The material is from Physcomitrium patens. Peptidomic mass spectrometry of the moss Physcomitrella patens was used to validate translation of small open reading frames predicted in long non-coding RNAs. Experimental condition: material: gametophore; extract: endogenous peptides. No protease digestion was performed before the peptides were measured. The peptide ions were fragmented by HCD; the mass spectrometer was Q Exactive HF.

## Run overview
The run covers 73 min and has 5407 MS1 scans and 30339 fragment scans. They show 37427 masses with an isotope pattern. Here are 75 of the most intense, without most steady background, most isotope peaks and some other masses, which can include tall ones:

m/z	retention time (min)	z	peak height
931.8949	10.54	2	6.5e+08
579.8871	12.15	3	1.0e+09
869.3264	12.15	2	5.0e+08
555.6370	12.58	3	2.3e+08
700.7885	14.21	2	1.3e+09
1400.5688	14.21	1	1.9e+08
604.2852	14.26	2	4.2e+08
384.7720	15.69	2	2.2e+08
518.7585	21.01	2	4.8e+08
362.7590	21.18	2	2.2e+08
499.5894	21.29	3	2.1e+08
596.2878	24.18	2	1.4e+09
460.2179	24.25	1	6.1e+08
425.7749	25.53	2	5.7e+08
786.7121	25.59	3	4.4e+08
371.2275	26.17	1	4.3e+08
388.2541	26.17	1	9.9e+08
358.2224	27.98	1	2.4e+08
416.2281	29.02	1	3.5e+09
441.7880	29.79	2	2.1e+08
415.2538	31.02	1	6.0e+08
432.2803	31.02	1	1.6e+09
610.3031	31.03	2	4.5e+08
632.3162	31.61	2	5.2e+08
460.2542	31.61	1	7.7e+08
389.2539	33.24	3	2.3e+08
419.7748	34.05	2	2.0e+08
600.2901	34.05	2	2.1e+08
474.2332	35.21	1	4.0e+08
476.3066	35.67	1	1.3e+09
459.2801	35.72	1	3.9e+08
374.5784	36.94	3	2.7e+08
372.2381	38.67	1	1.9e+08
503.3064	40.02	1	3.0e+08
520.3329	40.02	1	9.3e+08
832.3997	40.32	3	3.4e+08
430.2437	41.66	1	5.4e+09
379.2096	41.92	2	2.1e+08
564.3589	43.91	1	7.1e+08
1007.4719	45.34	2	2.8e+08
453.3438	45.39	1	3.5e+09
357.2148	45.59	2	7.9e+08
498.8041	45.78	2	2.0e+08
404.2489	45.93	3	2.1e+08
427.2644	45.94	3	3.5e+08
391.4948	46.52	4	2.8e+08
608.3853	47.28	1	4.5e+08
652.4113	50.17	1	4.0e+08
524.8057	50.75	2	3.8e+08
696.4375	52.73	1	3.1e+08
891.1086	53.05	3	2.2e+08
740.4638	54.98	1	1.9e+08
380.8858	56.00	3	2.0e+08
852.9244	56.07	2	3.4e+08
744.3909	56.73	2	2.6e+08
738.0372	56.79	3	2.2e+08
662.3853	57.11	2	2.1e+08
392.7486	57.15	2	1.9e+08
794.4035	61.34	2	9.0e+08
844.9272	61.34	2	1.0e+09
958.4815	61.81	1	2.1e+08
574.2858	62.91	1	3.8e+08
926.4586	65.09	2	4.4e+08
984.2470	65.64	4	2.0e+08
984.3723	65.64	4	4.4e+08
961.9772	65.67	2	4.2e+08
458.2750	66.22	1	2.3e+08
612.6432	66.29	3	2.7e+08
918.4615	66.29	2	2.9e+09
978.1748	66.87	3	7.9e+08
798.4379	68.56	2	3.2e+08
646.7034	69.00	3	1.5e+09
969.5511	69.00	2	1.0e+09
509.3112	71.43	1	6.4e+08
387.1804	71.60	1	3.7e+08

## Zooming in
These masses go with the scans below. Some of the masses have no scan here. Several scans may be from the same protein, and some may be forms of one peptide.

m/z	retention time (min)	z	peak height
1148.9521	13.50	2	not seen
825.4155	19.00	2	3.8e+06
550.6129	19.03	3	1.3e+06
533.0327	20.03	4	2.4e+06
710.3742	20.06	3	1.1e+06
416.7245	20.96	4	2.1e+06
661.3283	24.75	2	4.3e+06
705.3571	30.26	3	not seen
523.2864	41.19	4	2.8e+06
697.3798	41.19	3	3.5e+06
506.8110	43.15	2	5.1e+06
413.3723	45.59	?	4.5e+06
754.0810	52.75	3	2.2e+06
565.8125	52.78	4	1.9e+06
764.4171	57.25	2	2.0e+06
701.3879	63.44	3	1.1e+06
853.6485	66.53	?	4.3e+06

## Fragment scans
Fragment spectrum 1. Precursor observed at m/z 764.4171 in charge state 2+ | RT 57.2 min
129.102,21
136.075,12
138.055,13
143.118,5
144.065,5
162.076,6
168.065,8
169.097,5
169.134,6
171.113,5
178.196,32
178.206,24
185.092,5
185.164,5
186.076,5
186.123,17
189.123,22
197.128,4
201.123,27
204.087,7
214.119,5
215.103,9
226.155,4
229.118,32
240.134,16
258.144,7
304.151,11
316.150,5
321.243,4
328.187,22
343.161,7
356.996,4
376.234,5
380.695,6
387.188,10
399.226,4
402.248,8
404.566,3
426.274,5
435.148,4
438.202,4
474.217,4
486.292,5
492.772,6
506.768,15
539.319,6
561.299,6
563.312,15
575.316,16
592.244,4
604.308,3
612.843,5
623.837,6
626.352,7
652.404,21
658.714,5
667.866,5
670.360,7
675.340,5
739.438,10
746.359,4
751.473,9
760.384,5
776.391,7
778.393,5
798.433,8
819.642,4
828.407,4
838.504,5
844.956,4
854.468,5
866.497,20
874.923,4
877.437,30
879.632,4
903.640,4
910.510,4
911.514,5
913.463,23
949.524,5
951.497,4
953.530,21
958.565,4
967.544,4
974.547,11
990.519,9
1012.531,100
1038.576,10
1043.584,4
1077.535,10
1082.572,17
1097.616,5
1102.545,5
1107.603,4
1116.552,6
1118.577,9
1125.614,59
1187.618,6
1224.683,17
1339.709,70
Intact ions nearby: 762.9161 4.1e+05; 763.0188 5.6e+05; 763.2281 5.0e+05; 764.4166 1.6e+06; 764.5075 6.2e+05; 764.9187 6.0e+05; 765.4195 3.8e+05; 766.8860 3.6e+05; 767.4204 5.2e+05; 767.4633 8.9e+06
Likeliest peptide: ASVESPKVDVIVDLG
Reliability: firm, 99%
Alternatives: none in contention
Identified fragments: y2 at 189.123; y3 at 304.151; b3 at 258.144; b4 at 387.188; b5 at 474.217; b8 at 798.433; b9 at 913.463; b10 at 1012.531; b10^2 at 506.768; b11 at 1125.614; b11^2 at 563.312; b12 at 1224.683; b12^2 at 612.843; b13 at 1339.709; b13^2 at 670.360; y2-H2O at 171.113; b3-H2O at 240.134; b11-H2O at 1107.603; a11 at 1097.616; internal SVE at 316.150; internal DVI at 328.187; internal PKVDV at 539.319; internal PKVDVI at 652.404

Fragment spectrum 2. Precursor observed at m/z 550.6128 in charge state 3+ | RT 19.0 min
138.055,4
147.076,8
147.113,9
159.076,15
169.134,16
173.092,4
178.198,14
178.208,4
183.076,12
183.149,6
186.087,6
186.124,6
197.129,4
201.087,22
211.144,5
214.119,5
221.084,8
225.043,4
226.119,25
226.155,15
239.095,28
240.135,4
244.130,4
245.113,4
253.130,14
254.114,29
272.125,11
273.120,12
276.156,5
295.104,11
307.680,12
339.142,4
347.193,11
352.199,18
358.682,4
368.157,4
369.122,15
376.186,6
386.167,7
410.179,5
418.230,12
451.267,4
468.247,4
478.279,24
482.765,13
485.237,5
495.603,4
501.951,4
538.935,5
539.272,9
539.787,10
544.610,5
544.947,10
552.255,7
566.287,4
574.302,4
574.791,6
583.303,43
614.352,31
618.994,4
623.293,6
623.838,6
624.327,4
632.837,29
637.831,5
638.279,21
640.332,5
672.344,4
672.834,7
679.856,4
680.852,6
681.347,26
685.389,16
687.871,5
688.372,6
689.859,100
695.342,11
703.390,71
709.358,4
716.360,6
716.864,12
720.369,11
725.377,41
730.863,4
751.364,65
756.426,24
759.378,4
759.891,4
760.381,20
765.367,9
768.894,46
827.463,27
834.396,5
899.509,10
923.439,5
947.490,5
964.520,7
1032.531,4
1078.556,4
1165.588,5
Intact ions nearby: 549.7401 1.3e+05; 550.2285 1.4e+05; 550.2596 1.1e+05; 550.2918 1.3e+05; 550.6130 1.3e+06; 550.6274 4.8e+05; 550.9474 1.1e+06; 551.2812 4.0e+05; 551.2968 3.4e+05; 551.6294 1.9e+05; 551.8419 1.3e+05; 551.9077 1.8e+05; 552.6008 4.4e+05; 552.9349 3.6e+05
Likeliest peptide: [Acetyl]-ASANVSNHAAAPVAAEK
Reliability: firm, 99%
Alternatives: none in contention
Identified fragments: y1 at 147.113; y2 at 276.156; y3 at 347.193; y4 at 418.230; y6 at 614.352; y6^2 at 307.680; y7 at 685.389; y8 at 756.426; y9 at 827.463; y10 at 964.520; y10^2 at 482.765; y11 at 1078.556; y11^2 at 539.787; y12 at 1165.588; y12^2 at 583.303; y13^2 at 632.837; y14^2 at 689.859; y15^2 at 725.377; y16^2 at 768.894; b2 at 201.087; b3 at 272.125; b4 at 386.167; b5 at 485.237; y10-NH3 at 947.490; y12-H2O^2 at 574.302; y12-NH3^2 at 574.791; y13-NH3^2 at 624.327; y14-H2O^2 at 680.852; y14-NH3^2 at 681.347; y15-NH3^2 at 716.864; y16-H2O^2 at 759.891; y16-NH3^2 at 760.381; b2-H2O at 183.076; b3-H2O at 254.114; b4-H2O at 368.157; a2 at 173.092; a3 at 244.130; p-H2O^3 at 544.610; internal SA at 159.076; internal PV-CO at 169.134; internal AN at 186.087; internal NV-CO at 186.124; internal PV at 197.129; internal NV at 214.119; internal AAP at 240.135; internal SAN at 273.120; internal SNH at 339.142; internal SNHA at 410.179; internal PVAAE at 468.247
Probable second peptide in the scan: IPPEEGQPVPQPKPH [z=3] - b2 at 211.144; y2 at 253.130; y4 at 478.279; b5 at 566.287; y6 at 703.390; b7 at 751.364; y8 at 899.509

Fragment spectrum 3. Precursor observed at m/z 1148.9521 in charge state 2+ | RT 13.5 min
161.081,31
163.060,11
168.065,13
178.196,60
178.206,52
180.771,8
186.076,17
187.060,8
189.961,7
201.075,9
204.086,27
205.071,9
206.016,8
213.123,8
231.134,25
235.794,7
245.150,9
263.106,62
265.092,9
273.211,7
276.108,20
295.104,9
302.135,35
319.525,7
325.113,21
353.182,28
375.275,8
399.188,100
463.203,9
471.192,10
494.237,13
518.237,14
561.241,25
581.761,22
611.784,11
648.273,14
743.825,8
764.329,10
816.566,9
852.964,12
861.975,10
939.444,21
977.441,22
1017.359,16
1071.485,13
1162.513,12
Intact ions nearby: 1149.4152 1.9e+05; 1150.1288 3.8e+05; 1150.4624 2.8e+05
Likeliest peptide: unknown

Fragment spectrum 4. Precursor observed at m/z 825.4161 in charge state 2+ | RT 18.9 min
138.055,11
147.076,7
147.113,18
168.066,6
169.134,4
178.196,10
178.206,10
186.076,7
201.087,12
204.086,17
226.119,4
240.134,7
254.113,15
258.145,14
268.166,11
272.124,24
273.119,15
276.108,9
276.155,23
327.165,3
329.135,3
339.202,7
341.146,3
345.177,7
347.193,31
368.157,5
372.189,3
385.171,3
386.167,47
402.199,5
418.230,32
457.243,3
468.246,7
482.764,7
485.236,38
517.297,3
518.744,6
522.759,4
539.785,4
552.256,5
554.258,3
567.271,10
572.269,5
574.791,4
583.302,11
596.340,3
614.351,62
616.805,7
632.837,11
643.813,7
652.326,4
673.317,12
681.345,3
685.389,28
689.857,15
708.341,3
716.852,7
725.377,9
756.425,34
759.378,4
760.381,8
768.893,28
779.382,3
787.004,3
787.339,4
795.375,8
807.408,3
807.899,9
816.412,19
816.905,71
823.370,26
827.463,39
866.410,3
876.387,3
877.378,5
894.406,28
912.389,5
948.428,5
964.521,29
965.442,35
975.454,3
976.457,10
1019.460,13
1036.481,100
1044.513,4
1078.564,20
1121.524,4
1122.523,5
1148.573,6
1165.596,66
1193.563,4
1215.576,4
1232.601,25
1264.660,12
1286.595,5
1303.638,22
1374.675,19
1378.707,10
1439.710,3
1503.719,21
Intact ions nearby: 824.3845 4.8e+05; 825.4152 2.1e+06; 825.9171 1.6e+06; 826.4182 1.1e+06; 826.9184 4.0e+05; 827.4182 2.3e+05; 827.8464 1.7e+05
Same neutral mass as scan 2, in a different charge state and at about the same time. The peaks in common include that scan's y11, y11^2, y12, y12^2, y13^2, y14^2, y15^2 and y16^2.
Likeliest peptide: [Acetyl]-ASANVSNHAAAPVAAEK
Reliability: firm, 99%
Alternatives: none in contention
Identified fragments: y1 at 147.113; y2 at 276.155; y3 at 347.193; y4 at 418.230; y5 at 517.297; y6 at 614.351; y7 at 685.389; y8 at 756.425; y9 at 827.463; y10 at 964.521; y10^2 at 482.764; y11 at 1078.564; y11^2 at 539.785; y12 at 1165.596; y12^2 at 583.302; y13 at 1264.660; y13^2 at 632.837; y14 at 1378.707; y14^2 at 689.857; y15^2 at 725.377; y16^2 at 768.893; b2 at 201.087; b3 at 272.124; b4 at 386.167; b5 at 485.236; b6 at 572.269; b8 at 823.370; b9 at 894.406; b10 at 965.442; b11 at 1036.481; b11^2 at 518.744; b12^2 at 567.271; b13 at 1232.601; b13^2 at 616.805; b14 at 1303.638; b14^2 at 652.326; b15 at 1374.675; b16 at 1503.719; y2-H2O at 258.145; y6-H2O at 596.340; y12-NH3 at 1148.573; y12-NH3^2 at 574.791; y14-NH3^2 at 681.345; y16-NH3^2 at 760.381; b3-H2O at 254.113; b4-H2O at 368.157; b6-H2O at 554.258; b9-NH3 at 877.378; b11-NH3 at 1019.460; b13-NH3 at 1215.576; b14-NH3^2 at 643.813; a5 at 457.243; a8 at 795.375; a9 at 866.410; p-H2O^2 at 816.412; p-NH3^2 at 816.905; internal AAP at 240.134; internal APV at 268.166; internal SAN at 273.119; internal AAPV at 339.202; internal SANV at 372.189; internal PVAAE at 468.246

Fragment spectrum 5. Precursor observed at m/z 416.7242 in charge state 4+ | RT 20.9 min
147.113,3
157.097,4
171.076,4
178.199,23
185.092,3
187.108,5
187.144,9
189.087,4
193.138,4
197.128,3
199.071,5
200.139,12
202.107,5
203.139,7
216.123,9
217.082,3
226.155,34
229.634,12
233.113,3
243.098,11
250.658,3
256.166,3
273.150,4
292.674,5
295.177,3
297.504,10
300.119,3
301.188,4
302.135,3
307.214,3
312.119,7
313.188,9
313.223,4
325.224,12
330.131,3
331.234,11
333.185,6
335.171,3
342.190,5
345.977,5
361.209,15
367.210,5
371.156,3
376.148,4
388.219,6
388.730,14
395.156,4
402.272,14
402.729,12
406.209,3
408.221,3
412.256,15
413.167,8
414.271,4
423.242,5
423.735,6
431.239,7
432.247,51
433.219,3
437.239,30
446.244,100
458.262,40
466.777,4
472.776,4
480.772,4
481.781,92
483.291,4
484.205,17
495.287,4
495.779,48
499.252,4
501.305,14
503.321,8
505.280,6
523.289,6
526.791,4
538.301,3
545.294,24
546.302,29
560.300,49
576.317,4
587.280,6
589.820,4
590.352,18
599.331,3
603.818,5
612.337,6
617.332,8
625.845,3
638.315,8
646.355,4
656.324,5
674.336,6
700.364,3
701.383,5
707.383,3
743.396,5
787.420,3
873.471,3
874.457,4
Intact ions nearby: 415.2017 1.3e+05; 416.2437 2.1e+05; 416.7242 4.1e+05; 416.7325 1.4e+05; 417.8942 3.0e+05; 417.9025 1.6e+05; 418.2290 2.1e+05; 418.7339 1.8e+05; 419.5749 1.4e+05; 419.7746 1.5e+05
Likeliest peptide: VRSRFSASVESPKVD
Reliability: firm, 99%
Alternatives: none in contention
Identified fragments: y2 at 233.113; y3 at 361.209; y4 at 458.262; y4^2 at 229.634; y5 at 545.294; y5^2 at 273.150; y6 at 674.336; b6^2 at 367.210; b7^2 at 402.729; b8^2 at 446.244; b9^2 at 495.779; b10^2 at 560.300; b11^2 at 603.818; y6-H2O at 656.324; b7-NH3 at 787.420; b8-H2O at 873.471; b8-NH3 at 874.457; b8-H2O^2 at 437.239; b13-H2O^2 at 707.383; internal SPK-H2O at 295.177; internal SPK at 313.188; internal PKV at 325.224; internal SPKV at 412.256

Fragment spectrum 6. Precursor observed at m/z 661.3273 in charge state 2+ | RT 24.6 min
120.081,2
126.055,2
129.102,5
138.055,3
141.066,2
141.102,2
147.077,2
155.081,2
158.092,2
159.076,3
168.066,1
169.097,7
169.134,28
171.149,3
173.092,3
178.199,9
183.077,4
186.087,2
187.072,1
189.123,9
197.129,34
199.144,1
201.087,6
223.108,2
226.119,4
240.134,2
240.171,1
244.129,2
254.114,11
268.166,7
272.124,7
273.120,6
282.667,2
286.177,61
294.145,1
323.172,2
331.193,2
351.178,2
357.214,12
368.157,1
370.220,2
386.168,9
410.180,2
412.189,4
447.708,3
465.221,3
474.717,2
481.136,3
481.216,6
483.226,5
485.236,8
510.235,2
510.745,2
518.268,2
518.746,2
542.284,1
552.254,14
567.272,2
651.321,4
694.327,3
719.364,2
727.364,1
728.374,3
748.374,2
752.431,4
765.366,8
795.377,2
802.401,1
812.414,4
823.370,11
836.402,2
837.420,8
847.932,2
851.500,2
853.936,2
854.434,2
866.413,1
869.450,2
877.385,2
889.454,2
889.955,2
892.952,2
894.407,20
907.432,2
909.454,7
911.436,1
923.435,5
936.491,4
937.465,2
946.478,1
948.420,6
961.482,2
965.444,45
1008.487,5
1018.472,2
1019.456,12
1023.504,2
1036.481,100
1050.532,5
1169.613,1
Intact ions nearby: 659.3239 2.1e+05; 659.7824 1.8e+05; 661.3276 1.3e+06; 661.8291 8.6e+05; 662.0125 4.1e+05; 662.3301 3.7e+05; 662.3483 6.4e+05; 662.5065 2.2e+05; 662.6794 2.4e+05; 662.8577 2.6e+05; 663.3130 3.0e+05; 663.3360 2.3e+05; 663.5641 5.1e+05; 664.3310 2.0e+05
Relative to scan 2, the neutral mass is about 328.18 Da lighter. The peaks in common include that scan's b2, b3, b4 and b5. Moved by the same mass: that scan's y6 to 286.177 (y3 here), y7 to 357.214 (y4 here), y12 to 837.420 (y9 here).
Likeliest peptide: [Acetyl]-ASANVSNHAAAPVA
Reliability: firm, 99%
Alternatives: none in contention
Identified fragments: y2 at 189.123; y3 at 286.177; y4 at 357.214; y9 at 837.420; y10 at 936.491; y11 at 1050.532; b2 at 201.087; b3 at 272.124; b4 at 386.168; b5 at 485.236; b8 at 823.370; b8^2 at 412.189; b9 at 894.407; b9^2 at 447.708; b10 at 965.444; b10^2 at 483.226; b11 at 1036.481; b11^2 at 518.746; b12^2 at 567.272; y3-H2O at 268.166; b2-H2O at 183.077; b3-H2O at 254.114; b4-H2O at 368.157; b9-NH3 at 877.385; b10-NH3 at 948.420; b10-NH3^2 at 474.717; b11-H2O at 1018.472; b11-NH3 at 1019.456; b11-NH3^2 at 510.235; a2 at 173.092; a3 at 244.129; a8 at 795.377; a9 at 866.413; a11 at 1008.487; internal SA-H2O at 141.066; internal AP-CO at 141.102; internal AN-CO at 158.092; internal SA at 159.076; internal AP at 169.097; internal PV-CO at 169.134; internal AN at 186.087; internal PV at 197.129; internal AAP at 240.134; internal SAN at 273.120; internal HAAA at 351.178; internal SNHA at 410.180

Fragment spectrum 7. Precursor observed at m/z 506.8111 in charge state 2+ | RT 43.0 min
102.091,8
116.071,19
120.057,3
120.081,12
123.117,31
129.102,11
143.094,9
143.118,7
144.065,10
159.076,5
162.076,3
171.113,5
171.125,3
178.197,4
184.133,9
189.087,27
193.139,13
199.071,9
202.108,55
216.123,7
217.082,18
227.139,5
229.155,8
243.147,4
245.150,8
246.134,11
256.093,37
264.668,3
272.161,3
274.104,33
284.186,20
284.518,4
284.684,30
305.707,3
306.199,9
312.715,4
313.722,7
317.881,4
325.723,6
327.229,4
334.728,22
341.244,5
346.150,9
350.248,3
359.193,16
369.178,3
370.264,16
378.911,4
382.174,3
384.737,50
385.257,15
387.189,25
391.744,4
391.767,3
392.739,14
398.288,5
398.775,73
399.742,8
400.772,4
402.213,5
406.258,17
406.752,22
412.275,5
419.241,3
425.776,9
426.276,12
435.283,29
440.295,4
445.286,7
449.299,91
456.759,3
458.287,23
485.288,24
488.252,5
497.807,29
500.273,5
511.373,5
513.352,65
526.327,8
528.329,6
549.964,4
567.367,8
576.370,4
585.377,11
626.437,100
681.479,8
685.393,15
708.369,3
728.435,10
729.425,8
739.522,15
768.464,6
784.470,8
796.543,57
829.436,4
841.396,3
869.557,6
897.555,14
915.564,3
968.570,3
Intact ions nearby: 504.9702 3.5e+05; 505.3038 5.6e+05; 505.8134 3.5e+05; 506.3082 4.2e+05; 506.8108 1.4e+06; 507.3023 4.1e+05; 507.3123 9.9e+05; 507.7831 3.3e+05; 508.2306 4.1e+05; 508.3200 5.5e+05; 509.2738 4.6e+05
Likeliest peptide: DTGLLKRLP
Reliability: firm, 98%
Alternatives: none in contention
Identified fragments: y1 at 116.071; y2 at 229.155; y3 at 385.257; y4 at 513.352; y5 at 626.437; y5^2 at 313.722; y6 at 739.522; y6^2 at 370.264; y7 at 796.543; y7^2 at 398.775; y8^2 at 449.299; b2 at 217.082; b3 at 274.104; b4 at 387.189; b5 at 500.273; b7 at 784.470; b7^2 at 392.739; b8 at 897.555; y8-H2O^2 at 440.295; b2-H2O at 199.071; b3-H2O at 256.093; b4-H2O at 369.178; a2 at 189.087; a4 at 359.193; a8 at 869.557; p-H2O^2 at 497.807; internal GL-CO at 143.118; internal TG at 159.076; internal GL at 171.113; internal TGL at 272.161; internal LKR at 398.288; internal LLKR at 511.373

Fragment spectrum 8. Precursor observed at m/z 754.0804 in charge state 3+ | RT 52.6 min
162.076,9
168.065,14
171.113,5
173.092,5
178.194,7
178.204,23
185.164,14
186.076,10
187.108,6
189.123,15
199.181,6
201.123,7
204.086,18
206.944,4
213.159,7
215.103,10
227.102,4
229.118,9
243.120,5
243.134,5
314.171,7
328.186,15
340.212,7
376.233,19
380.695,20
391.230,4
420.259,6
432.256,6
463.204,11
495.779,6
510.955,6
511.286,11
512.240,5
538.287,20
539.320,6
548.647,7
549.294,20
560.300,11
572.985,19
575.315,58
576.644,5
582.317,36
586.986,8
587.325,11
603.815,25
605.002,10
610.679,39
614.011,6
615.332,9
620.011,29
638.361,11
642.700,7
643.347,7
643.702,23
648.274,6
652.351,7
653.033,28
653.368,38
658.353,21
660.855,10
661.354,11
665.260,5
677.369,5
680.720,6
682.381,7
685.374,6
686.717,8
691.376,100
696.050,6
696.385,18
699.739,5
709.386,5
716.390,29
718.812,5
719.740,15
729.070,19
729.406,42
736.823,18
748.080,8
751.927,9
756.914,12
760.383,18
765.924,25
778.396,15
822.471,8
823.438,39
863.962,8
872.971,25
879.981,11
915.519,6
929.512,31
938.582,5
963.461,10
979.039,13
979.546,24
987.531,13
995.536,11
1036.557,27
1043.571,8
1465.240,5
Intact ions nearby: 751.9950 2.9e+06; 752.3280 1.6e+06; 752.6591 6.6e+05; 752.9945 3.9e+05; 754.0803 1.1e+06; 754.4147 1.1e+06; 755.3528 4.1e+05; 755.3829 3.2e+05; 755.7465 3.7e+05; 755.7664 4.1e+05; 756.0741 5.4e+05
Against scan 5, this peptide measures about 596.35 Da heavier. The peaks in common include that scan's b9^2, b10^2 and b11^2.
Likeliest peptide: VRSRFSASVESPKVDVIVDLG
Reliability: firm, 99%
Alternatives: none in contention
Identified fragments: y2 at 189.123; b9^2 at 495.779; b10^2 at 560.300; b11^2 at 603.815; b13^2 at 716.390; b14^2 at 765.924; b15^2 at 823.438; b16^2 at 872.971; b17^2 at 929.512; b18^2 at 979.039; b19^2 at 1036.557; y2-H2O at 171.113; b14-H2O^2 at 756.914; b16-H2O^2 at 863.962; p-H2O^3 at 748.080; internal VDV at 314.171; internal DVI at 328.186; internal PKVDV at 539.320; b18^2 M+1 at 979.546

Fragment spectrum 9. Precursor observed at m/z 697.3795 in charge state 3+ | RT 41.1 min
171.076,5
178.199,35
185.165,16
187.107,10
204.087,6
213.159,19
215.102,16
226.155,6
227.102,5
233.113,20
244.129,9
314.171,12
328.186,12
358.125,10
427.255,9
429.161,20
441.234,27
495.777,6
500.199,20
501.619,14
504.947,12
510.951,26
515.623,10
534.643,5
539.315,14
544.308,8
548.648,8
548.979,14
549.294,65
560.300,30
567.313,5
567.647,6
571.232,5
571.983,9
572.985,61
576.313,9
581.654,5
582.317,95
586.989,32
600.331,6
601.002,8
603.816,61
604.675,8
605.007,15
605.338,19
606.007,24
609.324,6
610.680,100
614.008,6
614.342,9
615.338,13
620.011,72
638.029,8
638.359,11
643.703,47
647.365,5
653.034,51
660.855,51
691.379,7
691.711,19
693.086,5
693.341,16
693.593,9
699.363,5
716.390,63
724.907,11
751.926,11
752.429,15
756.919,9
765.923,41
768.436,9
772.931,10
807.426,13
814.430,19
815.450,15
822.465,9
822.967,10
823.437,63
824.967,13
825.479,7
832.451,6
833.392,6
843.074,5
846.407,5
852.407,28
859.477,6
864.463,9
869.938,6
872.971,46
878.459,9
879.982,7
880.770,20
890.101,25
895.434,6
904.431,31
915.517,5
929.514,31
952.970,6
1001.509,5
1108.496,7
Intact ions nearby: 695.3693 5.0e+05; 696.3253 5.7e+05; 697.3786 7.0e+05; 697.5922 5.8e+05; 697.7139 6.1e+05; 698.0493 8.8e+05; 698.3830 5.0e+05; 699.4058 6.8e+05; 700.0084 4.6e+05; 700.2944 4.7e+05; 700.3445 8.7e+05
Compared with scan 8, this peptide measures about 170.10 Da lighter. Shared peaks include scan 8's b9^2, b11^2, b13^2, b14^2, b15^2, b16^2 and b17^2.
Likeliest peptide: VRSRFSASVESPKVDVIVD
Reliability: good, 90%
Alternatives: none in contention
Identified fragments: y2 at 233.113; y11^2 at 600.331; b9^2 at 495.777; b11^2 at 603.816; b13^2 at 716.390; b14^2 at 765.923; b15^2 at 823.437; b16^2 at 872.971; b17^2 at 929.514; y2-H2O at 215.102; y3-H2O at 328.186; y4-H2O at 427.255; b14-H2O^2 at 756.919; b15-H2O^2 at 814.430; b16-NH3^2 at 864.463; p-H2O^3 at 691.379; p-NH3^3 at 691.711; internal VDV at 314.171; internal PKVDV at 539.315

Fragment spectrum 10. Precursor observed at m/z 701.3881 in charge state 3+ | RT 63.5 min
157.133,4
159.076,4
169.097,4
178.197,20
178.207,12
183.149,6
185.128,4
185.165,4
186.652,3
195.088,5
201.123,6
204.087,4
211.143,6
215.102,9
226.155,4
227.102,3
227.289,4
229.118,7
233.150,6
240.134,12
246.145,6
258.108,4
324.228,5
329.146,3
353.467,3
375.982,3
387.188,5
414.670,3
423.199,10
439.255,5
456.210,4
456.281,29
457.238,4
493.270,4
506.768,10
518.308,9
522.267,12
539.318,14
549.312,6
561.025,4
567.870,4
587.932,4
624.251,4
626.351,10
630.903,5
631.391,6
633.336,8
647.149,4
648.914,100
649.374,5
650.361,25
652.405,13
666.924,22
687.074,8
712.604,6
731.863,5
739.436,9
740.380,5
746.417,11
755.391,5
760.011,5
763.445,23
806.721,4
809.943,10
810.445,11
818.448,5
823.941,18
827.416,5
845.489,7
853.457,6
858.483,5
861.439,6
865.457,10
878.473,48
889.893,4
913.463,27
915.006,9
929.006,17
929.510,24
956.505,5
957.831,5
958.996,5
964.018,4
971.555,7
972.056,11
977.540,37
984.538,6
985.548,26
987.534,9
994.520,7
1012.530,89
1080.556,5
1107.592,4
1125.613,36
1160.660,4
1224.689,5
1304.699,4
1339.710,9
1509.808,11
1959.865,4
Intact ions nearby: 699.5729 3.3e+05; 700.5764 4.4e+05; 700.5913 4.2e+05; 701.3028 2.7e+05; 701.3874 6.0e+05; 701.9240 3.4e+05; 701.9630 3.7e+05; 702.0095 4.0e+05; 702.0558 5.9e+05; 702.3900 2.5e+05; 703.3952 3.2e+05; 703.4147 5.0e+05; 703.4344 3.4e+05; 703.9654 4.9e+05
Relative to scan 1, the neutral mass is about 574.32 Da heavier. Recurring here: that scan's b4, b9, b10, b10^2, b11, b12 and b13. Shifted by that mass: scan 1's y2 to 763.445 (y7 here), y3 to 878.473 (y8 here).
Likeliest peptide: ASVESPKVDVIVDLGHPLLN
Reliability: firm, 99%
Alternatives: none in contention
Identified fragments: y2 at 246.145; y4 at 456.281; y6 at 650.361; y7 at 763.445; y8 at 878.473; y9 at 977.540; y16^2 at 858.483; b2 at 159.076; b4 at 387.188; b9 at 913.463; b9^2 at 457.238; b10 at 1012.530; b10^2 at 506.768; b11 at 1125.613; b12 at 1224.689; b13 at 1339.710; b15 at 1509.808; b16^2 at 823.941; b18^2 at 929.006; b19^2 at 985.548; y2-NH3 at 229.118; y4-NH3 at 439.255; y6-NH3 at 633.336; y7-NH3 at 746.417; y8-NH3 at 861.439; b3-H2O at 240.134; b5-H2O at 456.210; b10-H2O at 994.520; a10 at 984.538; internal PL-CO at 183.149; internal GH at 195.088; internal PL at 211.143; internal VD at 215.102; internal PK at 226.155; internal PLL at 324.228; internal DLGH at 423.199; internal PKVDV at 539.318; internal PKVDVI at 652.405; b18^2 M+1 at 929.510

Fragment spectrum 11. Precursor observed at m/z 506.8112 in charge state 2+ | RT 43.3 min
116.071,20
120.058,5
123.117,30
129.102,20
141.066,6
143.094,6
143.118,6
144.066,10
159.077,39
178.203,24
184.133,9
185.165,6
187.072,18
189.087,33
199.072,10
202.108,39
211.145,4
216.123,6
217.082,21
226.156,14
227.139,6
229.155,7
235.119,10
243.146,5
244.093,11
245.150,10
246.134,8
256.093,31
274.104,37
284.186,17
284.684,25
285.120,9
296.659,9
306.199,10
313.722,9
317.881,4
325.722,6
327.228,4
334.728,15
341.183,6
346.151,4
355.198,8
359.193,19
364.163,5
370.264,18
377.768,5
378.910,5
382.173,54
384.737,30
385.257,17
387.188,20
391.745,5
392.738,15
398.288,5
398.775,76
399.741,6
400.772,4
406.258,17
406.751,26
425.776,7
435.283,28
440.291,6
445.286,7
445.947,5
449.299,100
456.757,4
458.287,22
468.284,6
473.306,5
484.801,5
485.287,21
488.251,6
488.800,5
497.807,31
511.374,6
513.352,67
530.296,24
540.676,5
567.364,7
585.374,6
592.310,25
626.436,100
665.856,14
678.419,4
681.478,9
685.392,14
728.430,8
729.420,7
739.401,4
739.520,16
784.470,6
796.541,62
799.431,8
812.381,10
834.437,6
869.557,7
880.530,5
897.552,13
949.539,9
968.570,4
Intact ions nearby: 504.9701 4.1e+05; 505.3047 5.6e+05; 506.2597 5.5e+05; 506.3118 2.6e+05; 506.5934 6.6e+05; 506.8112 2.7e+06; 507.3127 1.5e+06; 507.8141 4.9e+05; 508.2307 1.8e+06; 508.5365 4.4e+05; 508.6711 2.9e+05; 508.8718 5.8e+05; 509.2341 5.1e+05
The same precursor as scan 7 and at about the same time. The peaks in common include that scan's y4, y5, y5^2, y6, y6^2, y7, y7^2 and y8^2.
Likeliest peptide: DTGLLKRLP
Reliability: firm, 99%
Alternatives: none in contention
Identified fragments: y1 at 116.071; y2 at 229.155; y3 at 385.257; y4 at 513.352; y5 at 626.436; y5^2 at 313.722; y6 at 739.520; y6^2 at 370.264; y7 at 796.541; y7^2 at 398.775; y8^2 at 449.299; b2 at 217.082; b3 at 274.104; b4 at 387.188; b7 at 784.470; b7^2 at 392.738; b8 at 897.552; y2-H2O at 211.145; y8-H2O^2 at 440.291; b2-H2O at 199.072; b3-H2O at 256.093; b8-NH3 at 880.530; a2 at 189.087; a4 at 359.193; a8 at 869.557; p-H2O^2 at 497.807; internal TG-H2O at 141.066; internal TG at 159.077; internal LKR at 398.288; internal LLKR at 511.374

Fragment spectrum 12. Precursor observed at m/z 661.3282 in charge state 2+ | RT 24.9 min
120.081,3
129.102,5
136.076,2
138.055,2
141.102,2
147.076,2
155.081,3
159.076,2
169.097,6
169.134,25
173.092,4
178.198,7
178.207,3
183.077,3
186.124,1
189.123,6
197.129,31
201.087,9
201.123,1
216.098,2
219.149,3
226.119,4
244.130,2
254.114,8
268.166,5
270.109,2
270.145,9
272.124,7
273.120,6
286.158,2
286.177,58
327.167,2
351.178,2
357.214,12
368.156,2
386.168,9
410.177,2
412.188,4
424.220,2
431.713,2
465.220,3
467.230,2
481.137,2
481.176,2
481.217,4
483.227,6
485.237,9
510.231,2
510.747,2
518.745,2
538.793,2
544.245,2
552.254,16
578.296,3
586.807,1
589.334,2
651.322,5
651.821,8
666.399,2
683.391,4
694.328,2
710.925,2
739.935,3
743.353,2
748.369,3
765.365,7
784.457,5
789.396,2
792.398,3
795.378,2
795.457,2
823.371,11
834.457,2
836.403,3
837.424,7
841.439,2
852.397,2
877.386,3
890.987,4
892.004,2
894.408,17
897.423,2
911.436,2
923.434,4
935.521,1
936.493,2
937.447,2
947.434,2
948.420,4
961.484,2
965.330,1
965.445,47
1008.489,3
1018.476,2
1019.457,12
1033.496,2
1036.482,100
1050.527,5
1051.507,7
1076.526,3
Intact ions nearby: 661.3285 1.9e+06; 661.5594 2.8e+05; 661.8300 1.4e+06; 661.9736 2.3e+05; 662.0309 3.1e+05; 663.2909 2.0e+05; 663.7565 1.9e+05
Same precursor as scan 6 and at about the same time. The peaks in common include scan 6's b11, b11^2, y2, y3, y4, y9, y10 and y11.
Likeliest peptide: [Acetyl]-ASANVSNHAAAPVA
Reliability: firm, 99%
Alternatives: none in contention
Identified fragments: y2 at 189.123; y3 at 286.177; y4 at 357.214; y9 at 837.424; y10 at 936.493; y11 at 1050.527; b2 at 201.087; b3 at 272.124; b4 at 386.168; b5 at 485.237; b8 at 823.371; b8^2 at 412.188; b9 at 894.408; b10 at 965.445; b10^2 at 483.227; b11 at 1036.482; b11^2 at 518.745; y3-H2O at 268.166; b2-H2O at 183.077; b3-H2O at 254.114; b4-H2O at 368.156; b5-H2O at 467.230; b9-NH3 at 877.386; b10-H2O at 947.434; b10-NH3 at 948.420; b11-H2O at 1018.476; b11-NH3 at 1019.457; b11-NH3^2 at 510.231; a2 at 173.092; a3 at 244.130; a8 at 795.378; a10 at 937.447; a11 at 1008.489; internal AP-CO at 141.102; internal SA at 159.076; internal AP at 169.097; internal PV-CO at 169.134; internal PV at 197.129; internal SAN at 273.120; internal HAAA at 351.178; internal SNHA at 410.177

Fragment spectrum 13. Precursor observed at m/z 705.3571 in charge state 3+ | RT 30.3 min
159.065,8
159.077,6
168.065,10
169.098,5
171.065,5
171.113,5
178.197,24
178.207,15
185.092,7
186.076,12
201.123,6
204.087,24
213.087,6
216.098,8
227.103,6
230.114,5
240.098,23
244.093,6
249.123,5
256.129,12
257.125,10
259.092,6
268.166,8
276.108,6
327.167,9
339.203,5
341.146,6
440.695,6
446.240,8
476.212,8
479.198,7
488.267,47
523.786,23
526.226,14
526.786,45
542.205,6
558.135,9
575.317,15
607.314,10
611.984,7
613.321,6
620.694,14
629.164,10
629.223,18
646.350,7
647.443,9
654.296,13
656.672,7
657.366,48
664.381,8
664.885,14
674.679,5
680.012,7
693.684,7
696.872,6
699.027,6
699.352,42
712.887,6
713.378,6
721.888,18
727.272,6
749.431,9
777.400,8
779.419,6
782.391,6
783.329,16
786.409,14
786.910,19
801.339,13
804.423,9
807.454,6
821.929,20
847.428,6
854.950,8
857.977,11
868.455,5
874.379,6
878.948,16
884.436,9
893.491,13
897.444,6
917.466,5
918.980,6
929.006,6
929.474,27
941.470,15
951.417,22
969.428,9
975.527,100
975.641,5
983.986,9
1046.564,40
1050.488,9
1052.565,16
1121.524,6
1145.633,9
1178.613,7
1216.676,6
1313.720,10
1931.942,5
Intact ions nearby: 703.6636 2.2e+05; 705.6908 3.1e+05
Likeliest peptide: QQTNAEEPAVAPETTRFPK
Reliability: firm, 99%
Alternatives: none in contention
Identified fragments: y6 at 749.431; y8 at 975.527; y8^2 at 488.267; y9 at 1046.564; y9^2 at 523.786; y10 at 1145.633; y11 at 1216.676; y12 at 1313.720; y12^2 at 657.366; y13^2 at 721.888; y14^2 at 786.409; y15^2 at 821.929; y16^2 at 878.948; y17^2 at 929.474; b2 at 257.125; b7 at 801.339; b9 at 969.428; y13-H2O^2 at 712.887; y13-NH3^2 at 713.378; y14-H2O^2 at 777.400; b2-NH3 at 240.098; b3-NH3 at 341.146; b5-NH3 at 526.226; b7-H2O at 783.329; b9-H2O at 951.417; b10-H2O at 1050.488; b11-H2O at 1121.524; p-H2O^3 at 699.352; internal PA at 169.098; internal AV at 171.113; internal TN at 216.098; internal EP at 227.103; internal QT at 230.114; internal EE at 259.092; internal PAV at 268.166; internal PAVA at 339.203; y14^2 M+1 at 786.910

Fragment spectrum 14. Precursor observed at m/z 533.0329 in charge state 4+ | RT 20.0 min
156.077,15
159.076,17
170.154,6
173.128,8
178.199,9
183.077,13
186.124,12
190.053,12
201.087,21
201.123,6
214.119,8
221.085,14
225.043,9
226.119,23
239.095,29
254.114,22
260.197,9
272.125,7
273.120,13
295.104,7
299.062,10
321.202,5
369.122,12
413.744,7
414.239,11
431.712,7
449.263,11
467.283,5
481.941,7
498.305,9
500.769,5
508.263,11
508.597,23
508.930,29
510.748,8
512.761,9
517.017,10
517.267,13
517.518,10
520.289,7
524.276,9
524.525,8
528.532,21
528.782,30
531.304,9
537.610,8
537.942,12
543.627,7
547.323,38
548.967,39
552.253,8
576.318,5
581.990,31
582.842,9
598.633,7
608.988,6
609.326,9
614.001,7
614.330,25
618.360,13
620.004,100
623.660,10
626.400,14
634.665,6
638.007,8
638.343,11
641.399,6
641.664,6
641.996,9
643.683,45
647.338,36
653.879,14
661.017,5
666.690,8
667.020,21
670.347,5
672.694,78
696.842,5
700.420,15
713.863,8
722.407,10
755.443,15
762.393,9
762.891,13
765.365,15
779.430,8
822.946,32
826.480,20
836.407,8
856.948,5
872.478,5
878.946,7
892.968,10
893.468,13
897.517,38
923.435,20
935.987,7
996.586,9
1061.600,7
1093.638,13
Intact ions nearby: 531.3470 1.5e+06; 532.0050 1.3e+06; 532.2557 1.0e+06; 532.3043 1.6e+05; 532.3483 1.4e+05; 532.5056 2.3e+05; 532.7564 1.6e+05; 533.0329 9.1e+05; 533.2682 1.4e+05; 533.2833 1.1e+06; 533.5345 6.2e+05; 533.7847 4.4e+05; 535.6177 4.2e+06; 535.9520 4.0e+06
Against scan 4, this peptide measures about 479.28 Da heavier. Shared peaks include scan 4's b2 and b3. Moved by the same mass: that scan's y1 to 626.400 (y5 here), y2 to 755.443 (y6 here), y3 to 826.480 (y7 here), y4 to 897.517 (y8 here), y5 to 996.586 (y9 here).
Likeliest peptide: [Acetyl]-ASANVSNHAAAPVAAEKTHLK
Reliability: firm, 99%
Alternatives: none in contention
Identified fragments: y2 at 260.197; y4 at 498.305; y5 at 626.400; y6 at 755.443; y7 at 826.480; y7^2 at 413.744; y8 at 897.517; y8^2 at 449.263; y9 at 996.586; y10 at 1093.638; y10^2 at 547.323; y11^2 at 582.842; y12^2 at 618.360; y13^2 at 653.879; y14^2 at 722.407; y14^3 at 481.941; y15^2 at 779.430; y16^2 at 822.946; y16^3 at 548.967; y17^2 at 872.478; y17^3 at 581.990; y18^3 at 620.004; y19^3 at 643.683; y20^3 at 672.694; b2 at 201.087; b3 at 272.125; b2-H2O at 183.077; b3-H2O at 254.114; p-H2O^4 at 528.532; p-NH3^4 at 528.782; internal SA at 159.076; internal NV-CO at 186.124; internal NV at 214.119; internal SAN at 273.120

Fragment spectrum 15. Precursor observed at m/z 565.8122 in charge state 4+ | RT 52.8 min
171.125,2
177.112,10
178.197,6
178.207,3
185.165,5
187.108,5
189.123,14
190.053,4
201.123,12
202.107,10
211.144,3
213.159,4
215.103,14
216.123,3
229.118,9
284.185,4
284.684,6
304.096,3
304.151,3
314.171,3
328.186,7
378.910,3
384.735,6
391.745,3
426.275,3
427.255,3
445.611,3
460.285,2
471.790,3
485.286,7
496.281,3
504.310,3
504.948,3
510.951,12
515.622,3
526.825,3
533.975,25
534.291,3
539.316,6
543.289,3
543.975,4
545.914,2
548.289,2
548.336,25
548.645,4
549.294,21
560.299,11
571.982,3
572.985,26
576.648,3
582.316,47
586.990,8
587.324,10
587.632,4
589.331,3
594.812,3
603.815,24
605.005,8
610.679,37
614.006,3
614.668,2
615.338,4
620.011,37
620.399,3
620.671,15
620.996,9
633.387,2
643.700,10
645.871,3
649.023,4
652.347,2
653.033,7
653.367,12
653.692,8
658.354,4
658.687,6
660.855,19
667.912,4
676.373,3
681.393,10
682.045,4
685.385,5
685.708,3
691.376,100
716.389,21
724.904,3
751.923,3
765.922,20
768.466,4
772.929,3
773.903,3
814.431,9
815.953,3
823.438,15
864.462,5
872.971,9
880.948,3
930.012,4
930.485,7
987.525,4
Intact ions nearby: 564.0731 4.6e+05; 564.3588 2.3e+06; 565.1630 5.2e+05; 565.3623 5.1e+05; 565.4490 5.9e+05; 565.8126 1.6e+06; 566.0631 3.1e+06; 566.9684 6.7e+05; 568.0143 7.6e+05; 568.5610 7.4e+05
The same neutral mass as scan 8, in a different charge state and at about the same time. The peaks in common include that scan's b10^2, b11^2, b13^2, b14^2, b15^2, b16^2 and y2.
Likeliest peptide: VRSRFSASVESPKVDVIVDLG
Reliability: firm, 99%
Alternatives: none in contention
Identified fragments: y2 at 189.123; y3 at 304.151; y13^2 at 685.385; b10^2 at 560.299; b11^2 at 603.815; b12^2 at 652.347; b13^2 at 716.389; b14^2 at 765.922; b14^3 at 510.951; b15^2 at 823.438; b15^3 at 549.294; b16^2 at 872.971; b16^3 at 582.316; b17^3 at 620.011; b18^3 at 653.033; b19^3 at 691.376; y13-H2O^2 at 676.373; b11-H2O^2 at 594.812; b15-H2O^2 at 814.431; b16-NH3^2 at 864.462; internal VI-CO at 185.165; internal SV at 187.108; internal VE-CO at 201.123; internal VI at 213.159; internal VD at 215.103; internal VE at 229.118; internal VDV at 314.171; internal DVI at 328.186; internal VDVI at 427.255; internal PKVDV at 539.316; b18^3 M+1 at 653.367

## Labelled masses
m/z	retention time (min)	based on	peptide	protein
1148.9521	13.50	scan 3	unknown	-
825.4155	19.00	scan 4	[Acetyl]-ASANVSNHAAAPVAAEK	Uncharacterized protein (A0A2K1JT24)
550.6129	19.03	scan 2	[Acetyl]-ASANVSNHAAAPVAAEK	Uncharacterized protein (A0A2K1JT24)
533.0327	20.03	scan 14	[Acetyl]-ASANVSNHAAAPVAAEKTHLK	Uncharacterized protein (A0A2K1JT24)
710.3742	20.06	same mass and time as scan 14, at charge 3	[Acetyl]-ASANVSNHAAAPVAAEKTHLK	Uncharacterized protein (A0A2K1JT24)
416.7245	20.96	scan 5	VRSRFSASVESPKVD	Uncharacterized protein (A9SDP8)
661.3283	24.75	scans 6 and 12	[Acetyl]-ASANVSNHAAAPVA	Uncharacterized protein (A0A2K1JT24)
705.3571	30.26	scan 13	QQTNAEEPAVAPETTRFPK	Uncharacterized protein (A0A2K1JT24)
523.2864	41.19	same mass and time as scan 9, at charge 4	VRSRFSASVESPKVDVIVD	Uncharacterized protein (A9SDP8)
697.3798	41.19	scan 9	VRSRFSASVESPKVDVIVD	Uncharacterized protein (A9SDP8)
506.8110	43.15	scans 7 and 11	DTGLLKRLP	Uncharacterized protein (A0A2K1JT24)
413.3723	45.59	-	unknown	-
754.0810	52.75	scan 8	VRSRFSASVESPKVDVIVDLG	Uncharacterized protein (A9SDP8)
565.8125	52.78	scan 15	VRSRFSASVESPKVDVIVDLG	Uncharacterized protein (A9SDP8)
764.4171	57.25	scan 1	ASVESPKVDVIVDLG	Uncharacterized protein (A9SDP8)
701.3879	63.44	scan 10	ASVESPKVDVIVDLGHPLLN	Uncharacterized protein (A9SDP8)
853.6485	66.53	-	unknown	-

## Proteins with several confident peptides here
- Scans 1, 5, 8, 9, 10 and 15: 5 peptides of Uncharacterized protein (LOC112294774, A9SDP8). These scans cover residues 2-27 of its 147 residues.
- Scans 2, 4, 6, 7, 11, 12, 13 and 14: 5 peptides of Uncharacterized protein (PHYPA_014439, A0A2K1JT24). These scans cover residues 2-41 and 81-89 of its 89 residues.